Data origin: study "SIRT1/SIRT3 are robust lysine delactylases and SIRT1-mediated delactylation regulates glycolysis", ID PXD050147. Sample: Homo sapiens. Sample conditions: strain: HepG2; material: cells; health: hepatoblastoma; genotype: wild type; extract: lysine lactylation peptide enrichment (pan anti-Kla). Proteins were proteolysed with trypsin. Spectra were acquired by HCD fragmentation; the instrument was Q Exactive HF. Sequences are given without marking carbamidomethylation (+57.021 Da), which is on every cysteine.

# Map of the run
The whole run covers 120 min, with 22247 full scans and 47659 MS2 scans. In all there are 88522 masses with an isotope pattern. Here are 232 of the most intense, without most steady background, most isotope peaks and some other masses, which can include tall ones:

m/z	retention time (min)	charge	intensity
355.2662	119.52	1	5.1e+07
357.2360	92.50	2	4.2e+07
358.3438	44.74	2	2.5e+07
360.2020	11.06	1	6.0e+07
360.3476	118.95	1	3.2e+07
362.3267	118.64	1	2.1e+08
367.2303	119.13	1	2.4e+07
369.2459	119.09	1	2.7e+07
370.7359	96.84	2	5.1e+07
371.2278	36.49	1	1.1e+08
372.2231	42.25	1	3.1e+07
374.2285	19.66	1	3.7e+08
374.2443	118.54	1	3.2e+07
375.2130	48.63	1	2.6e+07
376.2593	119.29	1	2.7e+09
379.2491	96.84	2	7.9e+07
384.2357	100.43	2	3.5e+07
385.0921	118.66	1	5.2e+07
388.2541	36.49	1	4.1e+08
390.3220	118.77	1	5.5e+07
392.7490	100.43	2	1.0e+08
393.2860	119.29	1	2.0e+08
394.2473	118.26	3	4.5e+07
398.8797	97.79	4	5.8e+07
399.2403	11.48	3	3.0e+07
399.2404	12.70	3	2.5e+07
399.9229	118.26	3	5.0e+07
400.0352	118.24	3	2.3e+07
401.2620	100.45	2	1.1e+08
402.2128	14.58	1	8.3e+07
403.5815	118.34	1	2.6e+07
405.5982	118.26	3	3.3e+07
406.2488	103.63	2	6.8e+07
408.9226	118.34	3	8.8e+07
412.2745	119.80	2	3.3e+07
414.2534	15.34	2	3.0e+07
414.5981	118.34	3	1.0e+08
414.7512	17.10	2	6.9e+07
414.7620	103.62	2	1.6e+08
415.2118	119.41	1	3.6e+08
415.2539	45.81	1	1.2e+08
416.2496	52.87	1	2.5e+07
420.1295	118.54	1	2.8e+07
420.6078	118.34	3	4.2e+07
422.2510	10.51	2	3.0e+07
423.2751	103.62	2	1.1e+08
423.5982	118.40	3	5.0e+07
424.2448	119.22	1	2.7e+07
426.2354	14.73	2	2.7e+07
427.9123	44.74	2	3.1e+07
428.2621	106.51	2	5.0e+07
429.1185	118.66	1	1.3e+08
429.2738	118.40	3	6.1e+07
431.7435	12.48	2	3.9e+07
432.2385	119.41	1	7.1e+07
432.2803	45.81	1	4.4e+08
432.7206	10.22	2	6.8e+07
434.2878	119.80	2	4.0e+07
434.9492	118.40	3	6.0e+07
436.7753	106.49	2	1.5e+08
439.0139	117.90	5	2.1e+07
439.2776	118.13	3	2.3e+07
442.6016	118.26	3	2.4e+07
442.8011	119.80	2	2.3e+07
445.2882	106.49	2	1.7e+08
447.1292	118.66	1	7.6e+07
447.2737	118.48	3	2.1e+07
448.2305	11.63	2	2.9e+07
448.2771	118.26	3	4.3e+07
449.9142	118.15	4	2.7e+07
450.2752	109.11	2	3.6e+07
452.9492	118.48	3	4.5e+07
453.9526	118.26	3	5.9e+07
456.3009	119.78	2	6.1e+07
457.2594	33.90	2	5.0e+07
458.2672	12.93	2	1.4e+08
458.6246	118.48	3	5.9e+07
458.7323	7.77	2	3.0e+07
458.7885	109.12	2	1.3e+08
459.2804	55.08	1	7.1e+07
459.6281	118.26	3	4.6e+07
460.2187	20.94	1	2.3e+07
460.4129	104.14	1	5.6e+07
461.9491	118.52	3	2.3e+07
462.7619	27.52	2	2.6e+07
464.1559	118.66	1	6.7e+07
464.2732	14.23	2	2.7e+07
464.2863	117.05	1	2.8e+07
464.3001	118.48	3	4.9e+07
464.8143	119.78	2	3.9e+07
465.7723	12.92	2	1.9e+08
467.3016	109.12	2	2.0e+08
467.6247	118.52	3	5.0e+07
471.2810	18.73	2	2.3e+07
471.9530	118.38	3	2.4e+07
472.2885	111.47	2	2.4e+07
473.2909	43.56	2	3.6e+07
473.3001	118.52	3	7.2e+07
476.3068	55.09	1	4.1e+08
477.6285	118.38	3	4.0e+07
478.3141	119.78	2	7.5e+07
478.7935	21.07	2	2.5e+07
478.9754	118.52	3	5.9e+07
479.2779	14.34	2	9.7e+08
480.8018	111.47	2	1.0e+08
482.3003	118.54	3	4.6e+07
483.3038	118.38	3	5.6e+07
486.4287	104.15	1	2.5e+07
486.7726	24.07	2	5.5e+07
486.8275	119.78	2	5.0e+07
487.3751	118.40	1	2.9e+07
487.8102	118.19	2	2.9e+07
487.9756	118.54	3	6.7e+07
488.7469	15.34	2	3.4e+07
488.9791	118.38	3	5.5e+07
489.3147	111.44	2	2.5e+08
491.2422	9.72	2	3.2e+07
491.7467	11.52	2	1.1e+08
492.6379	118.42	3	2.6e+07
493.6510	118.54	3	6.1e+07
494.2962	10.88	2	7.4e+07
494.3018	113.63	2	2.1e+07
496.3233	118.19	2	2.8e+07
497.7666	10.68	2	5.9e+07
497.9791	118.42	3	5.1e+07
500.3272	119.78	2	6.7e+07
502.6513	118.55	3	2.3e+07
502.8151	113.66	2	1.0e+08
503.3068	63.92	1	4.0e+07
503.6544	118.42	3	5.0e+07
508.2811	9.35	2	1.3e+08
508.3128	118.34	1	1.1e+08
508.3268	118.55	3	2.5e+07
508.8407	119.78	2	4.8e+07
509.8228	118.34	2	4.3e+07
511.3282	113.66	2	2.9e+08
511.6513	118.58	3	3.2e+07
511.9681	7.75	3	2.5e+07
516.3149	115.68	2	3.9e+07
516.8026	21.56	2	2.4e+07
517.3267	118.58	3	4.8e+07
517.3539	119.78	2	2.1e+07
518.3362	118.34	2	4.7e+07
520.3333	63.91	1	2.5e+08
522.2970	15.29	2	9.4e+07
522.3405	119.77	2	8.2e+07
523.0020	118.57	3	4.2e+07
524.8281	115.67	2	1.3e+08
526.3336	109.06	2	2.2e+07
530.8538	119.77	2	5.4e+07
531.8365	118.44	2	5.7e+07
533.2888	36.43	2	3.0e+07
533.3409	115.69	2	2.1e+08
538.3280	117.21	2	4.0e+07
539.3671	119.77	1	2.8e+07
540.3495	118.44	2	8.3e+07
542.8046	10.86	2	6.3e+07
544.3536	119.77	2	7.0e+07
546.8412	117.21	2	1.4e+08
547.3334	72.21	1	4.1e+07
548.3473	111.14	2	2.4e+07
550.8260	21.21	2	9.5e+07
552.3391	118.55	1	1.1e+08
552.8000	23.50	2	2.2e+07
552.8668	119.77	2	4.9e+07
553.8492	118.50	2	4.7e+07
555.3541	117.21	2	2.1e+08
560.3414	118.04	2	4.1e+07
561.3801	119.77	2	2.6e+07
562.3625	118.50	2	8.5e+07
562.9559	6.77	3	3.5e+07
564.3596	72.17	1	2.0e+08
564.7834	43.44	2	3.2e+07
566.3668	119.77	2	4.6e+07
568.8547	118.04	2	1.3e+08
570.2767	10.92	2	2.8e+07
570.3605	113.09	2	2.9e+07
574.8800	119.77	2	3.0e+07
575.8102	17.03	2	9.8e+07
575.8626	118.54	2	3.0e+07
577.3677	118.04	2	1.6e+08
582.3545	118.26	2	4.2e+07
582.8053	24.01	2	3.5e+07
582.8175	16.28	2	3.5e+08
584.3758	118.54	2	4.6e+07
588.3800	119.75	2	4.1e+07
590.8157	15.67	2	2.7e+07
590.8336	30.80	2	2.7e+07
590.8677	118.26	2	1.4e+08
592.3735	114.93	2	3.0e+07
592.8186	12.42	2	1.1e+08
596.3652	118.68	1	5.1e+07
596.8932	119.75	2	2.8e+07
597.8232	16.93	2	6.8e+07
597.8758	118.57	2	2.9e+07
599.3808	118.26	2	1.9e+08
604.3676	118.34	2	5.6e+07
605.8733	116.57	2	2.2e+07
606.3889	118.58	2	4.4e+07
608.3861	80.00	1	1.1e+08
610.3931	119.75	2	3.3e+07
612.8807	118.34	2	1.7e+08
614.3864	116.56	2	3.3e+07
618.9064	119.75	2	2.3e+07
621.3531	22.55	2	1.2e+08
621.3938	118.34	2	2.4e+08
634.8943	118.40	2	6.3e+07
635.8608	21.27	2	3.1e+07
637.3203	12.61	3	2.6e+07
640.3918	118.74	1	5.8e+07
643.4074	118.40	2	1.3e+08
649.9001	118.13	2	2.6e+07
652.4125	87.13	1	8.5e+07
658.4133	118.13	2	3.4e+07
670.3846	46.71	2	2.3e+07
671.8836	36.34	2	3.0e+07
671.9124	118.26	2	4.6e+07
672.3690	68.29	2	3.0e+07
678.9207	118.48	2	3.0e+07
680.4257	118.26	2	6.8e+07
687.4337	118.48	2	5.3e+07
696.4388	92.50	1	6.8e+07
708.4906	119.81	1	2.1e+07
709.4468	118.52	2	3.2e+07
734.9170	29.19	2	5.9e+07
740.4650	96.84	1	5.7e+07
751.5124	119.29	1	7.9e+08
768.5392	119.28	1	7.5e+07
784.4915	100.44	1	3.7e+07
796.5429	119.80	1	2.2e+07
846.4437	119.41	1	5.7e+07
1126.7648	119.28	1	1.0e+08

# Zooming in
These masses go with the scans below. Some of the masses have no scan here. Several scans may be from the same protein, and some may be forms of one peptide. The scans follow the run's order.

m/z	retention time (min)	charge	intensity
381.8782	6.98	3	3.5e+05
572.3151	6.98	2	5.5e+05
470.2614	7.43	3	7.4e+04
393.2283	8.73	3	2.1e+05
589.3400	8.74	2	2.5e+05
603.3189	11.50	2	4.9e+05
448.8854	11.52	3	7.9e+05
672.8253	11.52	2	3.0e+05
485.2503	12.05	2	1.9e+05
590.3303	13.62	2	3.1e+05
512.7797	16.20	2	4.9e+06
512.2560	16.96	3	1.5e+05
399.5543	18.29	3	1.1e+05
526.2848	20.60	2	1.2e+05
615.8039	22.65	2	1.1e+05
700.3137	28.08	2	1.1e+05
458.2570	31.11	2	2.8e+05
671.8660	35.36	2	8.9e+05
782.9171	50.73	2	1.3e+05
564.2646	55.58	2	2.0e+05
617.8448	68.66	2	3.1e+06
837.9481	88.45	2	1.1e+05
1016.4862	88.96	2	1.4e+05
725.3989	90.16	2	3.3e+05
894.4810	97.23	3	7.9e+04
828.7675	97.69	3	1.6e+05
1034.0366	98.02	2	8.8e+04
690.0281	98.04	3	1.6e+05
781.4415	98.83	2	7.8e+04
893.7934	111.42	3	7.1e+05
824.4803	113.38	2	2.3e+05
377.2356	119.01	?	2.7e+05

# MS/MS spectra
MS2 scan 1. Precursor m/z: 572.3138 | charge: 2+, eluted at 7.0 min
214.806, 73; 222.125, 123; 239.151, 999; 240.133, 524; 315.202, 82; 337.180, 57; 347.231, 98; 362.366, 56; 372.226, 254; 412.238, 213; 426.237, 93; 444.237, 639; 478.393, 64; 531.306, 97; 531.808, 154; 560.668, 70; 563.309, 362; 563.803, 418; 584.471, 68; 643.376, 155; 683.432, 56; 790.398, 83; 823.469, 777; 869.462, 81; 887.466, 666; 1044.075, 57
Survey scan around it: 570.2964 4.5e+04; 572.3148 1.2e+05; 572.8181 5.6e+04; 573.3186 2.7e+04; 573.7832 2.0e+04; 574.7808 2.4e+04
Best candidate: QKPM(ox)AK(lac)GPAK
Posterior probability: 0.85
Next best: none
Peak identities: [(239.151, "b2-H2O"), (240.133, "b2-NH3"), (315.202, "y3"), (372.226, "y4"), (412.238, "y8-CH4SO 2+"), (426.237, "int AK(lac)GP"), (444.237, "y8 2+"), (563.309, "prec-H2O 2+"), (563.803, "prec-NH3 2+"), (643.376, "y6"), (823.469, "y8-CH4SO"), (887.466, "y8")]

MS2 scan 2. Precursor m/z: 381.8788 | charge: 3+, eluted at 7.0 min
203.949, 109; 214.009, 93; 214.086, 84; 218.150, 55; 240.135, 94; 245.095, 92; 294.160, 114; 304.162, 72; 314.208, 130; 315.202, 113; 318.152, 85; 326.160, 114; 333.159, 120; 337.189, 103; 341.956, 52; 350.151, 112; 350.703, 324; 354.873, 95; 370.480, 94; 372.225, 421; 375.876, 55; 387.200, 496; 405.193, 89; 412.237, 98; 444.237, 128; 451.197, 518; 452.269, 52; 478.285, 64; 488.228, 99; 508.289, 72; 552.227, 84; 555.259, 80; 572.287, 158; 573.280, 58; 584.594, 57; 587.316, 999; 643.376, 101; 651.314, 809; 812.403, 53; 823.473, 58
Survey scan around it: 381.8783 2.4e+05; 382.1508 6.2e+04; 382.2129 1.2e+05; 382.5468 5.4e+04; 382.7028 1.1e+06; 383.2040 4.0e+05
Same neutral mass as scan 1, at another charge and at about the same time. The peaks in common include scan 1's y3, y4, y6 and y8 2+.
Best candidate: QKPM(ox)AK(lac)GPAK
Posterior probability: 0.75
Next best: none
Peak identities: [(218.150, "y2"), (240.135, "b2-NH3"), (315.202, "y3"), (337.189, "b3-NH3"), (372.225, "y4"), (375.876, "prec-H2O 3+"), (387.200, "y7-NH3 2+"), (412.237, "y8-CH4SO 2+"), (444.237, "y8 2+"), (508.289, "y9 2+"), (555.259, "b5-NH3"), (572.287, "b5"), (643.376, "y6"), (812.403, "b7-NH3"), (823.473, "y8-CH4SO")]

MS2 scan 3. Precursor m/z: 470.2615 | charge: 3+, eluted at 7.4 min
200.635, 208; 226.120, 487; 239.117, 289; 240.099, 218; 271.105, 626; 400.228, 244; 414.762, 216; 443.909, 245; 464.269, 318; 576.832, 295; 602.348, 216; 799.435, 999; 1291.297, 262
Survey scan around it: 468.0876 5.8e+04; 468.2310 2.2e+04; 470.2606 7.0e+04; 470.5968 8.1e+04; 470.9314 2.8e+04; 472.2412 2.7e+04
Best candidate: not identified

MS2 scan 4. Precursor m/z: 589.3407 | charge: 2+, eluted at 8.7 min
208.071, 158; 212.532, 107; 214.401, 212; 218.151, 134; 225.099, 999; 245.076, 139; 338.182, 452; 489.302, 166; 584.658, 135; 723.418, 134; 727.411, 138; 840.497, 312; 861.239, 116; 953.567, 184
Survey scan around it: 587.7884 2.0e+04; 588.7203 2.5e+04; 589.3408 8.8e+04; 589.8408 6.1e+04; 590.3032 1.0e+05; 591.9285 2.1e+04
Best candidate: SHILTHAK(lac)AK
Posterior probability: 0.85
Next best: none
Peak identities: [(218.151, "y2"), (225.099, "b2"), (338.182, "b3"), (489.302, "y4"), (727.411, "y6"), (840.497, "y7"), (953.567, "y8")]

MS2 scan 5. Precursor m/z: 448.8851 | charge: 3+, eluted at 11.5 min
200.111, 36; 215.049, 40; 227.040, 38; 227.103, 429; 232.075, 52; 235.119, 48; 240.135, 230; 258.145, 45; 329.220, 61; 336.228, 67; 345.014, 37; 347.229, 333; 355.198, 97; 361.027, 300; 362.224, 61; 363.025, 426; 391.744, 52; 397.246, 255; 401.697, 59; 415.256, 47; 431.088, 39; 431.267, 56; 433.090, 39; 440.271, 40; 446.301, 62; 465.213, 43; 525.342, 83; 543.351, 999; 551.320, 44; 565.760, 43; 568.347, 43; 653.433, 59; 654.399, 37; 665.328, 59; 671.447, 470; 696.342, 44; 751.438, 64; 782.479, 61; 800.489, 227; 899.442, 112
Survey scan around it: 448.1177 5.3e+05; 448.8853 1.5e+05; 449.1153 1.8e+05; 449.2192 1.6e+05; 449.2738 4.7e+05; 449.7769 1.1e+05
Best candidate: TIACPHK(lac)GCTK
Posterior probability: 0.40
Next best: none
Peak identities: [(401.697, "y6 2+"), (465.213, "y4"), (565.760, "y9 2+"), (665.328, "y5"), (899.442, "y7")]

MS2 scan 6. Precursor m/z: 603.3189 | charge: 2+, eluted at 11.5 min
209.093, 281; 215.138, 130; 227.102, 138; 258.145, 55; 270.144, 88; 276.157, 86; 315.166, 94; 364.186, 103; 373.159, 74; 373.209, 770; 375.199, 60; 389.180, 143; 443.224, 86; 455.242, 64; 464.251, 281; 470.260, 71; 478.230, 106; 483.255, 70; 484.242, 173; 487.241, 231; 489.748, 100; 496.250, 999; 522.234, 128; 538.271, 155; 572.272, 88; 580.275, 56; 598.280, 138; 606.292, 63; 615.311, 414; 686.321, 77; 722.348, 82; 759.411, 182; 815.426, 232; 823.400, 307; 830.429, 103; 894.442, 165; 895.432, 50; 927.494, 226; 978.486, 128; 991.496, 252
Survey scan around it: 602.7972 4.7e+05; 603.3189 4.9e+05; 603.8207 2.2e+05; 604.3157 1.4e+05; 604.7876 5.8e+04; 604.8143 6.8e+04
Best candidate: LTPATK(lac)M(ox)NNK
Posterior probability: 0.75
Next best: none
Peak identities: [(215.138, "b2"), (270.144, "int TPA"), (373.209, "int ATK(lac)"), (375.199, "y3"), (464.251, "y8-CH4SO 2+"), (470.260, "int PATK(lac)"), (487.241, "y8-H2O 2+"), (496.250, "y8 2+"), (522.234, "y4"), (722.348, "y5"), (823.400, "y6"), (894.442, "y7"), (927.494, "y8-CH4SO"), (991.496, "y8")]

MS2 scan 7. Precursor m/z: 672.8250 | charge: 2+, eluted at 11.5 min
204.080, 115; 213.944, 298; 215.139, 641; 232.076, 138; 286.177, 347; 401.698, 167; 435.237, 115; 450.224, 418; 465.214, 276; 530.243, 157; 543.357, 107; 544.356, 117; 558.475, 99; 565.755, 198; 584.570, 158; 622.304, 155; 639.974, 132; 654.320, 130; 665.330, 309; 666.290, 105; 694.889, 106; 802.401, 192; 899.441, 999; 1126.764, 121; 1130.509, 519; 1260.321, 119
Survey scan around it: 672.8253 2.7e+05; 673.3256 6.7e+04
Best candidate: TIACPHK(lac)GCTK
Posterior probability: 0.90
Next best: none
Peak identities: [(204.080, "int AC-CO"), (215.139, "b2"), (232.076, "int AC"), (286.177, "b3"), (401.698, "y6 2+"), (435.237, "int PHK(lac)"), (450.224, "y7 2+"), (465.214, "y4"), (530.243, "y8 2+"), (565.755, "y9 2+"), (622.304, "y10 2+"), (665.330, "y5"), (899.441, "y7"), (1130.509, "y9")]

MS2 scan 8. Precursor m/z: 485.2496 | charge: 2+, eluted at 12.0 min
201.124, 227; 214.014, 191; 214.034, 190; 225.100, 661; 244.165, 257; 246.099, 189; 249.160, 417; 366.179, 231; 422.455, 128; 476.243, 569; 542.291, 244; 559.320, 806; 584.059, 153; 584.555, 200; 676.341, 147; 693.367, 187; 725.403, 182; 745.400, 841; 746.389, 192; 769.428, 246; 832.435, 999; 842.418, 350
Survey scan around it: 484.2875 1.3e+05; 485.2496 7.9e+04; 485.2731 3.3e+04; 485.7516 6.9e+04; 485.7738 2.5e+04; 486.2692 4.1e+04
Best candidate: HSWPK(lac)SR
Posterior probability: 0.85
Next best: none
Peak identities: [(225.100, "b2"), (476.243, "prec-H2O 2+"), (542.291, "y4-NH3"), (559.320, "y4"), (745.400, "y5"), (832.435, "y6")]

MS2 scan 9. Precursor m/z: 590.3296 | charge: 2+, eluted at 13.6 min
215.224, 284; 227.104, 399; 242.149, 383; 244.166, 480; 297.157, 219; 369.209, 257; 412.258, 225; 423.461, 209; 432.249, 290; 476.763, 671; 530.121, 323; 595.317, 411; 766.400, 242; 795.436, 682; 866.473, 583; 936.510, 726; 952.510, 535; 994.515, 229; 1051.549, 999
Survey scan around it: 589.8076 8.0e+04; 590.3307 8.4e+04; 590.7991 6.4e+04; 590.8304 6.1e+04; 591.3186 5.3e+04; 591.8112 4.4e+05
Best candidate: KGQASLYGK(lac)R
Posterior probability: 0.75
Next best: none
Peak identities: [(297.157, "b3-NH3"), (432.249, "y3"), (595.317, "y4"), (795.436, "y6"), (866.473, "y7"), (994.515, "y8"), (1051.549, "y9")]

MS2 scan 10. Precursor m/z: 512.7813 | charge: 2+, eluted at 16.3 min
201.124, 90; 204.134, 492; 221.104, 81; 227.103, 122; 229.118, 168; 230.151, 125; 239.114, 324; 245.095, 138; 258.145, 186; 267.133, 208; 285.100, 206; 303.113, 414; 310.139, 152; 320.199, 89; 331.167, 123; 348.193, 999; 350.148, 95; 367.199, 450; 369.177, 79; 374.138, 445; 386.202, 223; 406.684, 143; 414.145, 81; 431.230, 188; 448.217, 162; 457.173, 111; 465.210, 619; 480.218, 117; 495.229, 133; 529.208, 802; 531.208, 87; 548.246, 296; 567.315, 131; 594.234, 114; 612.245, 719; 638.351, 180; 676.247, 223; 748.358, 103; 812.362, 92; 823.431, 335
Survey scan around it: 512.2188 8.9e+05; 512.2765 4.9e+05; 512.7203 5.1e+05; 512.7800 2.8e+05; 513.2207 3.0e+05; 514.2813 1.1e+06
Best candidate: K(lac)GQASLYGK with an M+1 precursor
Posterior probability: 0.90
Next best: none
Peak identities: [(204.134, "y2"), (230.151, "a2"), (258.145, "b2"), (367.199, "y3"), (369.177, "b3-NH3"), (386.202, "b3"), (567.315, "y5"), (638.351, "y6"), (823.431, "y8")]

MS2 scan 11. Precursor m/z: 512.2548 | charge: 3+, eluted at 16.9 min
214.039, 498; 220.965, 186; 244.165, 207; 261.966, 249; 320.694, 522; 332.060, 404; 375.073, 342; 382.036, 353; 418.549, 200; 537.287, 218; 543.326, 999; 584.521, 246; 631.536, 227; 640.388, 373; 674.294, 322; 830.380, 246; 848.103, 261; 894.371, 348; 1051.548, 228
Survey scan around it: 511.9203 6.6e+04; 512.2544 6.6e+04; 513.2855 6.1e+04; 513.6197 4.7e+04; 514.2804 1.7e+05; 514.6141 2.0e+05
Best candidate: RPM(ox)DGTYGPPAK(lac)R with an M+1 precursor
Posterior probability: 0.40
Next best: none
Peak identities: [(320.694, "y5 2+"), (543.326, "y4"), (640.388, "y5"), (674.294, "b6"), (830.380, "b8-CH4SO"), (894.371, "b8")]

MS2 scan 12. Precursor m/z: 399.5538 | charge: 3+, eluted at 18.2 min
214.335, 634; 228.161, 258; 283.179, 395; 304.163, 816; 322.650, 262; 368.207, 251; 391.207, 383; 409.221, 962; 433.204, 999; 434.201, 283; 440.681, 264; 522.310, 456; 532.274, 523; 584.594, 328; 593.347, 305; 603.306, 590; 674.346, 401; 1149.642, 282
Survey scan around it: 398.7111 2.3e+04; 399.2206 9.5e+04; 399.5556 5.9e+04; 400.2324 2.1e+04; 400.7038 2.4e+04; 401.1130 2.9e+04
Best candidate: AK(lac)HLAAVEER with an M+1 precursor
Posterior probability: 0.90
Next best: none
Peak identities: [(304.163, "y2"), (391.207, "b3-H2O"), (409.221, "b3"), (433.204, "y3"), (522.310, "b4"), (532.274, "y4"), (593.347, "b5"), (603.306, "y5"), (674.346, "y6")]

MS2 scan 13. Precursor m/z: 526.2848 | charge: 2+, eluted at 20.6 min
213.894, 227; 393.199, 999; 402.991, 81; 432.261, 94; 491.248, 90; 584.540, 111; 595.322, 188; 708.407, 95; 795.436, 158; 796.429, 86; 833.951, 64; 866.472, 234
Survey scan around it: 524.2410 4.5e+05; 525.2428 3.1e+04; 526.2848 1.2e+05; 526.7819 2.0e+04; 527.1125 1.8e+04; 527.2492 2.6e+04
Best candidate: GQASLYGK(lac)R
Posterior probability: 0.85
Next best: none
Peak identities: [(432.261, "y3"), (595.322, "y4"), (708.407, "y5"), (795.436, "y6"), (866.472, "y7")]

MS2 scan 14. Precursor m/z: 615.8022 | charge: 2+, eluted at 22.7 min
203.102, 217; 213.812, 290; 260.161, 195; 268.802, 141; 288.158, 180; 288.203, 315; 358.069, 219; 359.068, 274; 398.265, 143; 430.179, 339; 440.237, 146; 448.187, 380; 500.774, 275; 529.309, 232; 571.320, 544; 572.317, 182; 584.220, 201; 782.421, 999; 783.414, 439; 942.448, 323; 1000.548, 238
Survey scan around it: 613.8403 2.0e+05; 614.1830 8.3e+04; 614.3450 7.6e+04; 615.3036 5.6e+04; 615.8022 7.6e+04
Best candidate: K(lac)SCPNPGEIR with an M+1 precursor
Posterior probability: 0.40
Next best: none
Peak identities: [(260.161, "a2"), (288.158, "b2"), (288.203, "y2"), (430.179, "b3-H2O"), (448.187, "b3"), (571.320, "y5"), (782.421, "y7"), (942.448, "y8")]

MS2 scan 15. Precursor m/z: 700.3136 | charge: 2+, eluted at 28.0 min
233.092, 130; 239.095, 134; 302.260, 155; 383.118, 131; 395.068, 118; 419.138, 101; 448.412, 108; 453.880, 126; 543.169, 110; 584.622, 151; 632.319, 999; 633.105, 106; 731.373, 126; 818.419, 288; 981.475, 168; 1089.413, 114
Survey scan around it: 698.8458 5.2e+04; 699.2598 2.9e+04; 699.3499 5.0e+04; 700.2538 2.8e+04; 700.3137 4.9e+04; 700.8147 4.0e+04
Best candidate: ESSDYSVPCK(lac)R
Posterior probability: 0.40
Next best: none
Peak identities: [(419.138, "b4"), (632.319, "y4"), (731.373, "y5"), (818.419, "y6"), (981.475, "y7")]

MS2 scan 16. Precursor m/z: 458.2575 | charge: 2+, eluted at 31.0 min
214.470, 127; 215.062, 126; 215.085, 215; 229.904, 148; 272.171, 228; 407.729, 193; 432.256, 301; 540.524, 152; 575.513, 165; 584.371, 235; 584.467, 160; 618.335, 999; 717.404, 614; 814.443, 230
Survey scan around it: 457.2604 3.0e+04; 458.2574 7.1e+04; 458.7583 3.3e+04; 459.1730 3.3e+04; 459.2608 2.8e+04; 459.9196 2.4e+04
Best candidate: TPVWK(lac)GR
Posterior probability: 0.85
Next best: none
Peak identities: [(407.729, "y6 2+"), (432.256, "y3"), (618.335, "y4"), (717.404, "y5")]

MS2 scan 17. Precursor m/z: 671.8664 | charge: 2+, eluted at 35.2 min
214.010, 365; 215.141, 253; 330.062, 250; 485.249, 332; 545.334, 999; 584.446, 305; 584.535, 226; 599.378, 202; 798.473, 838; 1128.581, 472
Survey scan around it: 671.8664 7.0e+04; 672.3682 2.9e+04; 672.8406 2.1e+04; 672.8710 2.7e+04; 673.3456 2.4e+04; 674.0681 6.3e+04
Best candidate: TIGSGEPGVPTK(lac)K
Posterior probability: 0.35
Next best: none
Peak identities: [(215.141, "b2"), (545.334, "y4"), (798.473, "y7"), (1128.581, "y11")]

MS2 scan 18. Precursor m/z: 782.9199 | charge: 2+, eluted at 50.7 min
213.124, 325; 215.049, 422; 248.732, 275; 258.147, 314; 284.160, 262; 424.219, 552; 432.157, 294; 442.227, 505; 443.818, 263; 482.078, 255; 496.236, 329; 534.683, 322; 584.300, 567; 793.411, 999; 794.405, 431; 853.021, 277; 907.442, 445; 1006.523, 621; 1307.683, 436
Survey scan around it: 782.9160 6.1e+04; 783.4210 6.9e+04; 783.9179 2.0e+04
Best candidate: SAVTTVVNPK(lac)YEGK
Posterior probability: 0.40
Next best: none
Peak identities: [(258.147, "b3"), (442.227, "b5-H2O"), (496.236, "y4"), (793.411, "y6"), (907.442, "y7"), (1006.523, "y8"), (1307.683, "y11")]

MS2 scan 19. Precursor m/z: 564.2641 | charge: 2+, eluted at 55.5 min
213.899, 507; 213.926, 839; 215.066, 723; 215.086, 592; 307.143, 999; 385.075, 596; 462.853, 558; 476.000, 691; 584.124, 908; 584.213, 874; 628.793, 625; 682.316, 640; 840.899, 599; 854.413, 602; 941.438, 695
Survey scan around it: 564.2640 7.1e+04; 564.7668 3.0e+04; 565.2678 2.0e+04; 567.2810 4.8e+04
Best candidate: WSTAVEFCK
Posterior probability: 0.90
Next best: none
Peak identities: [(307.143, "y2"), (682.316, "y5"), (854.413, "y7"), (941.438, "y8")]

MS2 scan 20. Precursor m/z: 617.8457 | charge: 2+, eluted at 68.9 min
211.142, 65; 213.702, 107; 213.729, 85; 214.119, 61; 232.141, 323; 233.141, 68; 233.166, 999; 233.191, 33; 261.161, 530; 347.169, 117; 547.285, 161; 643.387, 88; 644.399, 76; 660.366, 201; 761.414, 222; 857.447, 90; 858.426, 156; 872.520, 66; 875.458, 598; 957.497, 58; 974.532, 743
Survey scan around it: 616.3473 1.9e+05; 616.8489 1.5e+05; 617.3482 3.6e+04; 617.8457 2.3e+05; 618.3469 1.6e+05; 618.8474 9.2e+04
Best candidate: FIVNTLK(lac)DGR
Posterior probability: 0.90
Next best: none
Peak identities: [(214.119, "int VN"), (232.141, "y2"), (233.166, "a2"), (261.161, "b2"), (347.169, "y3"), (547.285, "y4"), (660.366, "y5"), (761.414, "y6"), (857.447, "y7-H2O"), (858.426, "y7-NH3"), (875.458, "y7"), (957.497, "y8-NH3"), (974.532, "y8")]

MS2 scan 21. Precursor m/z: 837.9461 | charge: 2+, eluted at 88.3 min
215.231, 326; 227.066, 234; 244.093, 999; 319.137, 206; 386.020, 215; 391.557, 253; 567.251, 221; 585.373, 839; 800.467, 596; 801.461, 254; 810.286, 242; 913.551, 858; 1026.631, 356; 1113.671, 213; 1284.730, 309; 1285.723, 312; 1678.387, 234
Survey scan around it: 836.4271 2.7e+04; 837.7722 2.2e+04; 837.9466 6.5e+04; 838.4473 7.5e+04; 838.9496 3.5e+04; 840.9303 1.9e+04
Best candidate: DQFGNSIINTPLK(lac)R
Posterior probability: 0.90
Next best: none
Peak identities: [(227.066, "b2-NH3"), (244.093, "b2"), (585.373, "y4"), (800.467, "y6"), (913.551, "y7"), (1026.631, "y8"), (1113.671, "y9"), (1284.730, "y11"), (1285.723, "y11 13C")]

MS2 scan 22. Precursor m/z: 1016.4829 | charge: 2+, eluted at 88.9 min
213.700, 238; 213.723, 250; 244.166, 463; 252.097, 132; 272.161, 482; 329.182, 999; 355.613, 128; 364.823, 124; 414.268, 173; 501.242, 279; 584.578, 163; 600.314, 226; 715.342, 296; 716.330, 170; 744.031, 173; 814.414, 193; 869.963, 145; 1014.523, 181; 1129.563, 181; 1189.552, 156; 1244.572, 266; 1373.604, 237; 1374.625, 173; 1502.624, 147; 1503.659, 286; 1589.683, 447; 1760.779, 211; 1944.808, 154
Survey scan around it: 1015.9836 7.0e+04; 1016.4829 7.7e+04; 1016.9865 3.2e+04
Best candidate: K(lac)AGLSEEDDSLVDVYYR with an M+1 precursor
Posterior probability: 0.90
Next best: none
Peak identities: [(244.166, "a2"), (272.161, "b2"), (329.182, "b3"), (501.242, "y3"), (600.314, "y4"), (715.342, "y5"), (716.330, "b13 2+"), (814.414, "y6"), (1014.523, "y8"), (1129.563, "y9"), (1244.572, "y10"), (1373.604, "y11"), (1589.683, "y13")]

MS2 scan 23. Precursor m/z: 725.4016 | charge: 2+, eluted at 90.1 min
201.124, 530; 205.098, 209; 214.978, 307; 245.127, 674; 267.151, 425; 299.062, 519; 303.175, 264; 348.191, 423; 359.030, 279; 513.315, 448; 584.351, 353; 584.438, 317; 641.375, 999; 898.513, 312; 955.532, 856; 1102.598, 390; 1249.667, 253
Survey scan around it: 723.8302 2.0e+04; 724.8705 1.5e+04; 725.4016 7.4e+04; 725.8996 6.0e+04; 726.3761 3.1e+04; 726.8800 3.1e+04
Best candidate: SLFFGGK(lac)GAPLQR
Posterior probability: 0.90
Next best: none
Peak identities: [(201.124, "b2"), (205.098, "int FG"), (303.175, "y2"), (348.191, "b3"), (513.315, "y4"), (584.351, "y5"), (641.375, "y6"), (898.513, "y8"), (955.532, "y9"), (1102.598, "y10"), (1249.667, "y11")]

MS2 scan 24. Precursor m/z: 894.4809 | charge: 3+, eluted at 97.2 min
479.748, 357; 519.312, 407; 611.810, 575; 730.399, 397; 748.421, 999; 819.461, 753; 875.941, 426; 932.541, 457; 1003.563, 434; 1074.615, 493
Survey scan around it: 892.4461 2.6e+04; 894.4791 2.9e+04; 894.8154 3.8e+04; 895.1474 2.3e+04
Best candidate: KVEHEISEGNVATAAAAALASAATK(lac)AK
Posterior probability: 0.35
Next best: none
Peak identities: [(519.312, "y4"), (611.810, "b11 2+"), (730.399, "y16 2+"), (748.421, "y7"), (819.461, "y8"), (932.541, "y9"), (1003.563, "y10"), (1074.615, "y11")]

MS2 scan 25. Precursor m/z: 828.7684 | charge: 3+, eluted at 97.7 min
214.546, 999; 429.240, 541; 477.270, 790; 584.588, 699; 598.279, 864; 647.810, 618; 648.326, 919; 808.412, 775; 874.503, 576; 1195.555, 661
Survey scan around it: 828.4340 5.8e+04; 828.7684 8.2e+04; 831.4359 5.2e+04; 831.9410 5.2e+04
Best candidate: K(lac)VEHEISEGNVATAAAAALASAATK with an M+2 precursor
Posterior probability: 0.40
Next best: none
Peak identities: [(429.240, "b3"), (477.270, "y5"), (598.279, "b10 2+"), (647.810, "b11 2+"), (808.412, "b6"), (874.503, "y10"), (1195.555, "b10")]

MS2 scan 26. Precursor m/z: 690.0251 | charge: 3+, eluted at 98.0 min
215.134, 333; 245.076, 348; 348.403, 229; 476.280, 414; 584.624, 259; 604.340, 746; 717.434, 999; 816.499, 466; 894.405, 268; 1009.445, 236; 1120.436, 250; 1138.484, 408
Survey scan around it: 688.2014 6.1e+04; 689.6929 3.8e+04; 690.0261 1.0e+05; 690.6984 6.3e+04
Best candidate: APPVDDAEVDELVLQTK(lac)R with an M+1 precursor
Posterior probability: 0.40
Next best: none
Peak identities: [(245.076, "int DE"), (476.280, "y3"), (604.340, "y4"), (717.434, "y5"), (816.499, "y6"), (894.405, "b9"), (1009.445, "b10"), (1138.484, "b11")]

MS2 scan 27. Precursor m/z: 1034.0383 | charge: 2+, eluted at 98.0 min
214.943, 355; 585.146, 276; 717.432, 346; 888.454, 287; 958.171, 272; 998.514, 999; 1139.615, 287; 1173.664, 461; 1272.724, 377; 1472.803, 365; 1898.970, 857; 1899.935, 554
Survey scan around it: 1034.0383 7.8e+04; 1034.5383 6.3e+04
Best candidate: APPVDDAEVDELVLQTK(lac)R
Posterior probability: 0.35
Next best: none
Peak identities: [(717.432, "y5"), (998.514, "y17 2+"), (1173.664, "y9"), (1272.724, "y10"), (1472.803, "y12"), (1898.970, "y16")]

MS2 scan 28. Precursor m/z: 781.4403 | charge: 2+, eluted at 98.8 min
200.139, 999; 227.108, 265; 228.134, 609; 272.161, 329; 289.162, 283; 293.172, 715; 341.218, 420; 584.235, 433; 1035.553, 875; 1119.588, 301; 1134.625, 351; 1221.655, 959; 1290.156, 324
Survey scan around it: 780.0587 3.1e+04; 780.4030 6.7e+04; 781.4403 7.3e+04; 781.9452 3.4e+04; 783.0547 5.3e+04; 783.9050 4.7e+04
Best candidate: NLLSVAYK(lac)NVVGGR
Posterior probability: 0.30
Next best: none
Peak identities: [(200.139, "a2"), (228.134, "b2"), (289.162, "y3"), (341.218, "b3"), (1035.553, "y9"), (1134.625, "y10"), (1221.655, "y11")]

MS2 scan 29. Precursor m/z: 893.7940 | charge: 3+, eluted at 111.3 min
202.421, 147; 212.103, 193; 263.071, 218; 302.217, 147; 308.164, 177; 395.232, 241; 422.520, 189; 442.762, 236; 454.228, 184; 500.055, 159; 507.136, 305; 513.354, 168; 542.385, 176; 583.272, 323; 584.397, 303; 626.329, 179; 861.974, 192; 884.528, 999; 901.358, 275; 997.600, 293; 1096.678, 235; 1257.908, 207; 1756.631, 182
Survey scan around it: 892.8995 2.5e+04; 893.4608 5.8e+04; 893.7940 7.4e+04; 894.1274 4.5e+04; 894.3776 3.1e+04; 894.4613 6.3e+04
Best candidate: DM(ox)EDPTPVPNIEEVVLPK(lac)NVNLK with an M+1 precursor
Posterior probability: 0.40
Next best: none
Peak identities: [(212.103, "int PN"), (263.071, "b2"), (442.762, "y7 2+"), (454.228, "int PNIE"), (507.136, "b4"), (583.272, "int PNIEE"), (884.528, "y7"), (901.358, "b8"), (997.600, "y8"), (1096.678, "y9")]

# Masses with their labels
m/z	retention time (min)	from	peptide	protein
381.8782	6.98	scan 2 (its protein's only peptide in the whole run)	QKPM(ox)AK(lac)GPAK (uncertain)	YARS1, if the peptide is right (rests on one peptide)
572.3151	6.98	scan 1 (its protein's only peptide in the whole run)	QKPM(ox)AK(lac)GPAK	YARS1 (rests on one peptide)
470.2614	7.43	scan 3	not assigned	-
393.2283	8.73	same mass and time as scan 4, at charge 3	SHILTHAK(lac)AK	YY1
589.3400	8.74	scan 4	SHILTHAK(lac)AK	YY1
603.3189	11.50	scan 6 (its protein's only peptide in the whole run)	LTPATK(lac)M(ox)NNK (uncertain)	ARID1A, if the peptide is right (rests on one peptide)
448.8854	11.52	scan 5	TIACPHK(lac)GCTK (only a guess)	YY1, if the peptide is right
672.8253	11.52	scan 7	TIACPHK(lac)GCTK	YY1
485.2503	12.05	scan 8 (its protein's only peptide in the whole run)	HSWPK(lac)SR	PUS7 (rests on one peptide)
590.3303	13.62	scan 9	KGQASLYGK(lac)R (uncertain)	SMARCC1, if the peptide is right
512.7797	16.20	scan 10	K(lac)GQASLYGK with an M+1 precursor	SMARCC1
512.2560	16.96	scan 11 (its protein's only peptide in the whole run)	RPM(ox)DGTYGPPAK(lac)R with an M+1 precursor (only a guess)	ARID1A, if the peptide is right (rests on one peptide)
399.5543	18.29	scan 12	AK(lac)HLAAVEER with an M+1 precursor	SMARCC1 (or a close relative)
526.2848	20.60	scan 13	GQASLYGK(lac)R	SMARCC1
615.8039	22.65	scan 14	K(lac)SCPNPGEIR with an M+1 precursor (only a guess)	CD55, if the peptide is right
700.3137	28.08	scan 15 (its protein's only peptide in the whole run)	ESSDYSVPCK(lac)R (only a guess)	ATM, if the peptide is right (rests on one peptide)
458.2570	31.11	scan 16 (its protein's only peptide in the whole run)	TPVWK(lac)GR	LIN9 (rests on one peptide)
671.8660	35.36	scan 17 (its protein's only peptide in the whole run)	TIGSGEPGVPTK(lac)K (only a guess)	RBM26, if the peptide is right (rests on one peptide)
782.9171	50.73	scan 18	SAVTTVVNPK(lac)YEGK (only a guess)	ITGB1, if the peptide is right
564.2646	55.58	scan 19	WSTAVEFCK	CD55
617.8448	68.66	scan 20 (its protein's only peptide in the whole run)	FIVNTLK(lac)DGR	RPA1 (rests on one peptide)
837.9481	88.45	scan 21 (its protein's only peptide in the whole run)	DQFGNSIINTPLK(lac)R	SENP6 (rests on one peptide)
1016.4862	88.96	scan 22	K(lac)AGLSEEDDSLVDVYYR with an M+1 precursor	PDCD11
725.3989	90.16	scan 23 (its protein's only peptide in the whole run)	SLFFGGK(lac)GAPLQR	ANKZF1 (rests on one peptide)
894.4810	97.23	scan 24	KVEHEISEGNVATAAAAALASAATK(lac)AK (only a guess)	SMARCC1, if the peptide is right
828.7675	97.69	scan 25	K(lac)VEHEISEGNVATAAAAALASAATK with an M+2 precursor (only a guess)	SMARCC1, if the peptide is right
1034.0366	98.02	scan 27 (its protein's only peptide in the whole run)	APPVDDAEVDELVLQTK(lac)R (only a guess)	BAZ1B, if the peptide is right (rests on one peptide)
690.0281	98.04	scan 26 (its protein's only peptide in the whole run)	APPVDDAEVDELVLQTK(lac)R with an M+1 precursor (only a guess)	BAZ1B, if the peptide is right (rests on one peptide)
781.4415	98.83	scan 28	NLLSVAYK(lac)NVVGGR (only a guess)	YWHAQ, if the peptide is right
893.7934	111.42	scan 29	DM(ox)EDPTPVPNIEEVVLPK(lac)NVNLK with an M+1 precursor (only a guess)	SMARCC1, if the peptide is right
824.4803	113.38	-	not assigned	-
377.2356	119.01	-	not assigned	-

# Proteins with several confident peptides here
- Scans 4 and 7: 2 peptides of Transcriptional repressor protein YY1 (YY1, P25490). These scans cover residues 295-305 and 402-411 of its 414 residues. Scan 5 may belong here too.
- Scans 10, 12 and 13: 3 peptides of SWI/SNF complex subunit SMARCC1 (SMARCC1, Q92922). These scans cover residues 346-355 and 881-890 of its 1105 residues. 1 of the peptides could also come from a close relative. Scans 9, 24, 25 and 29 may belong here too.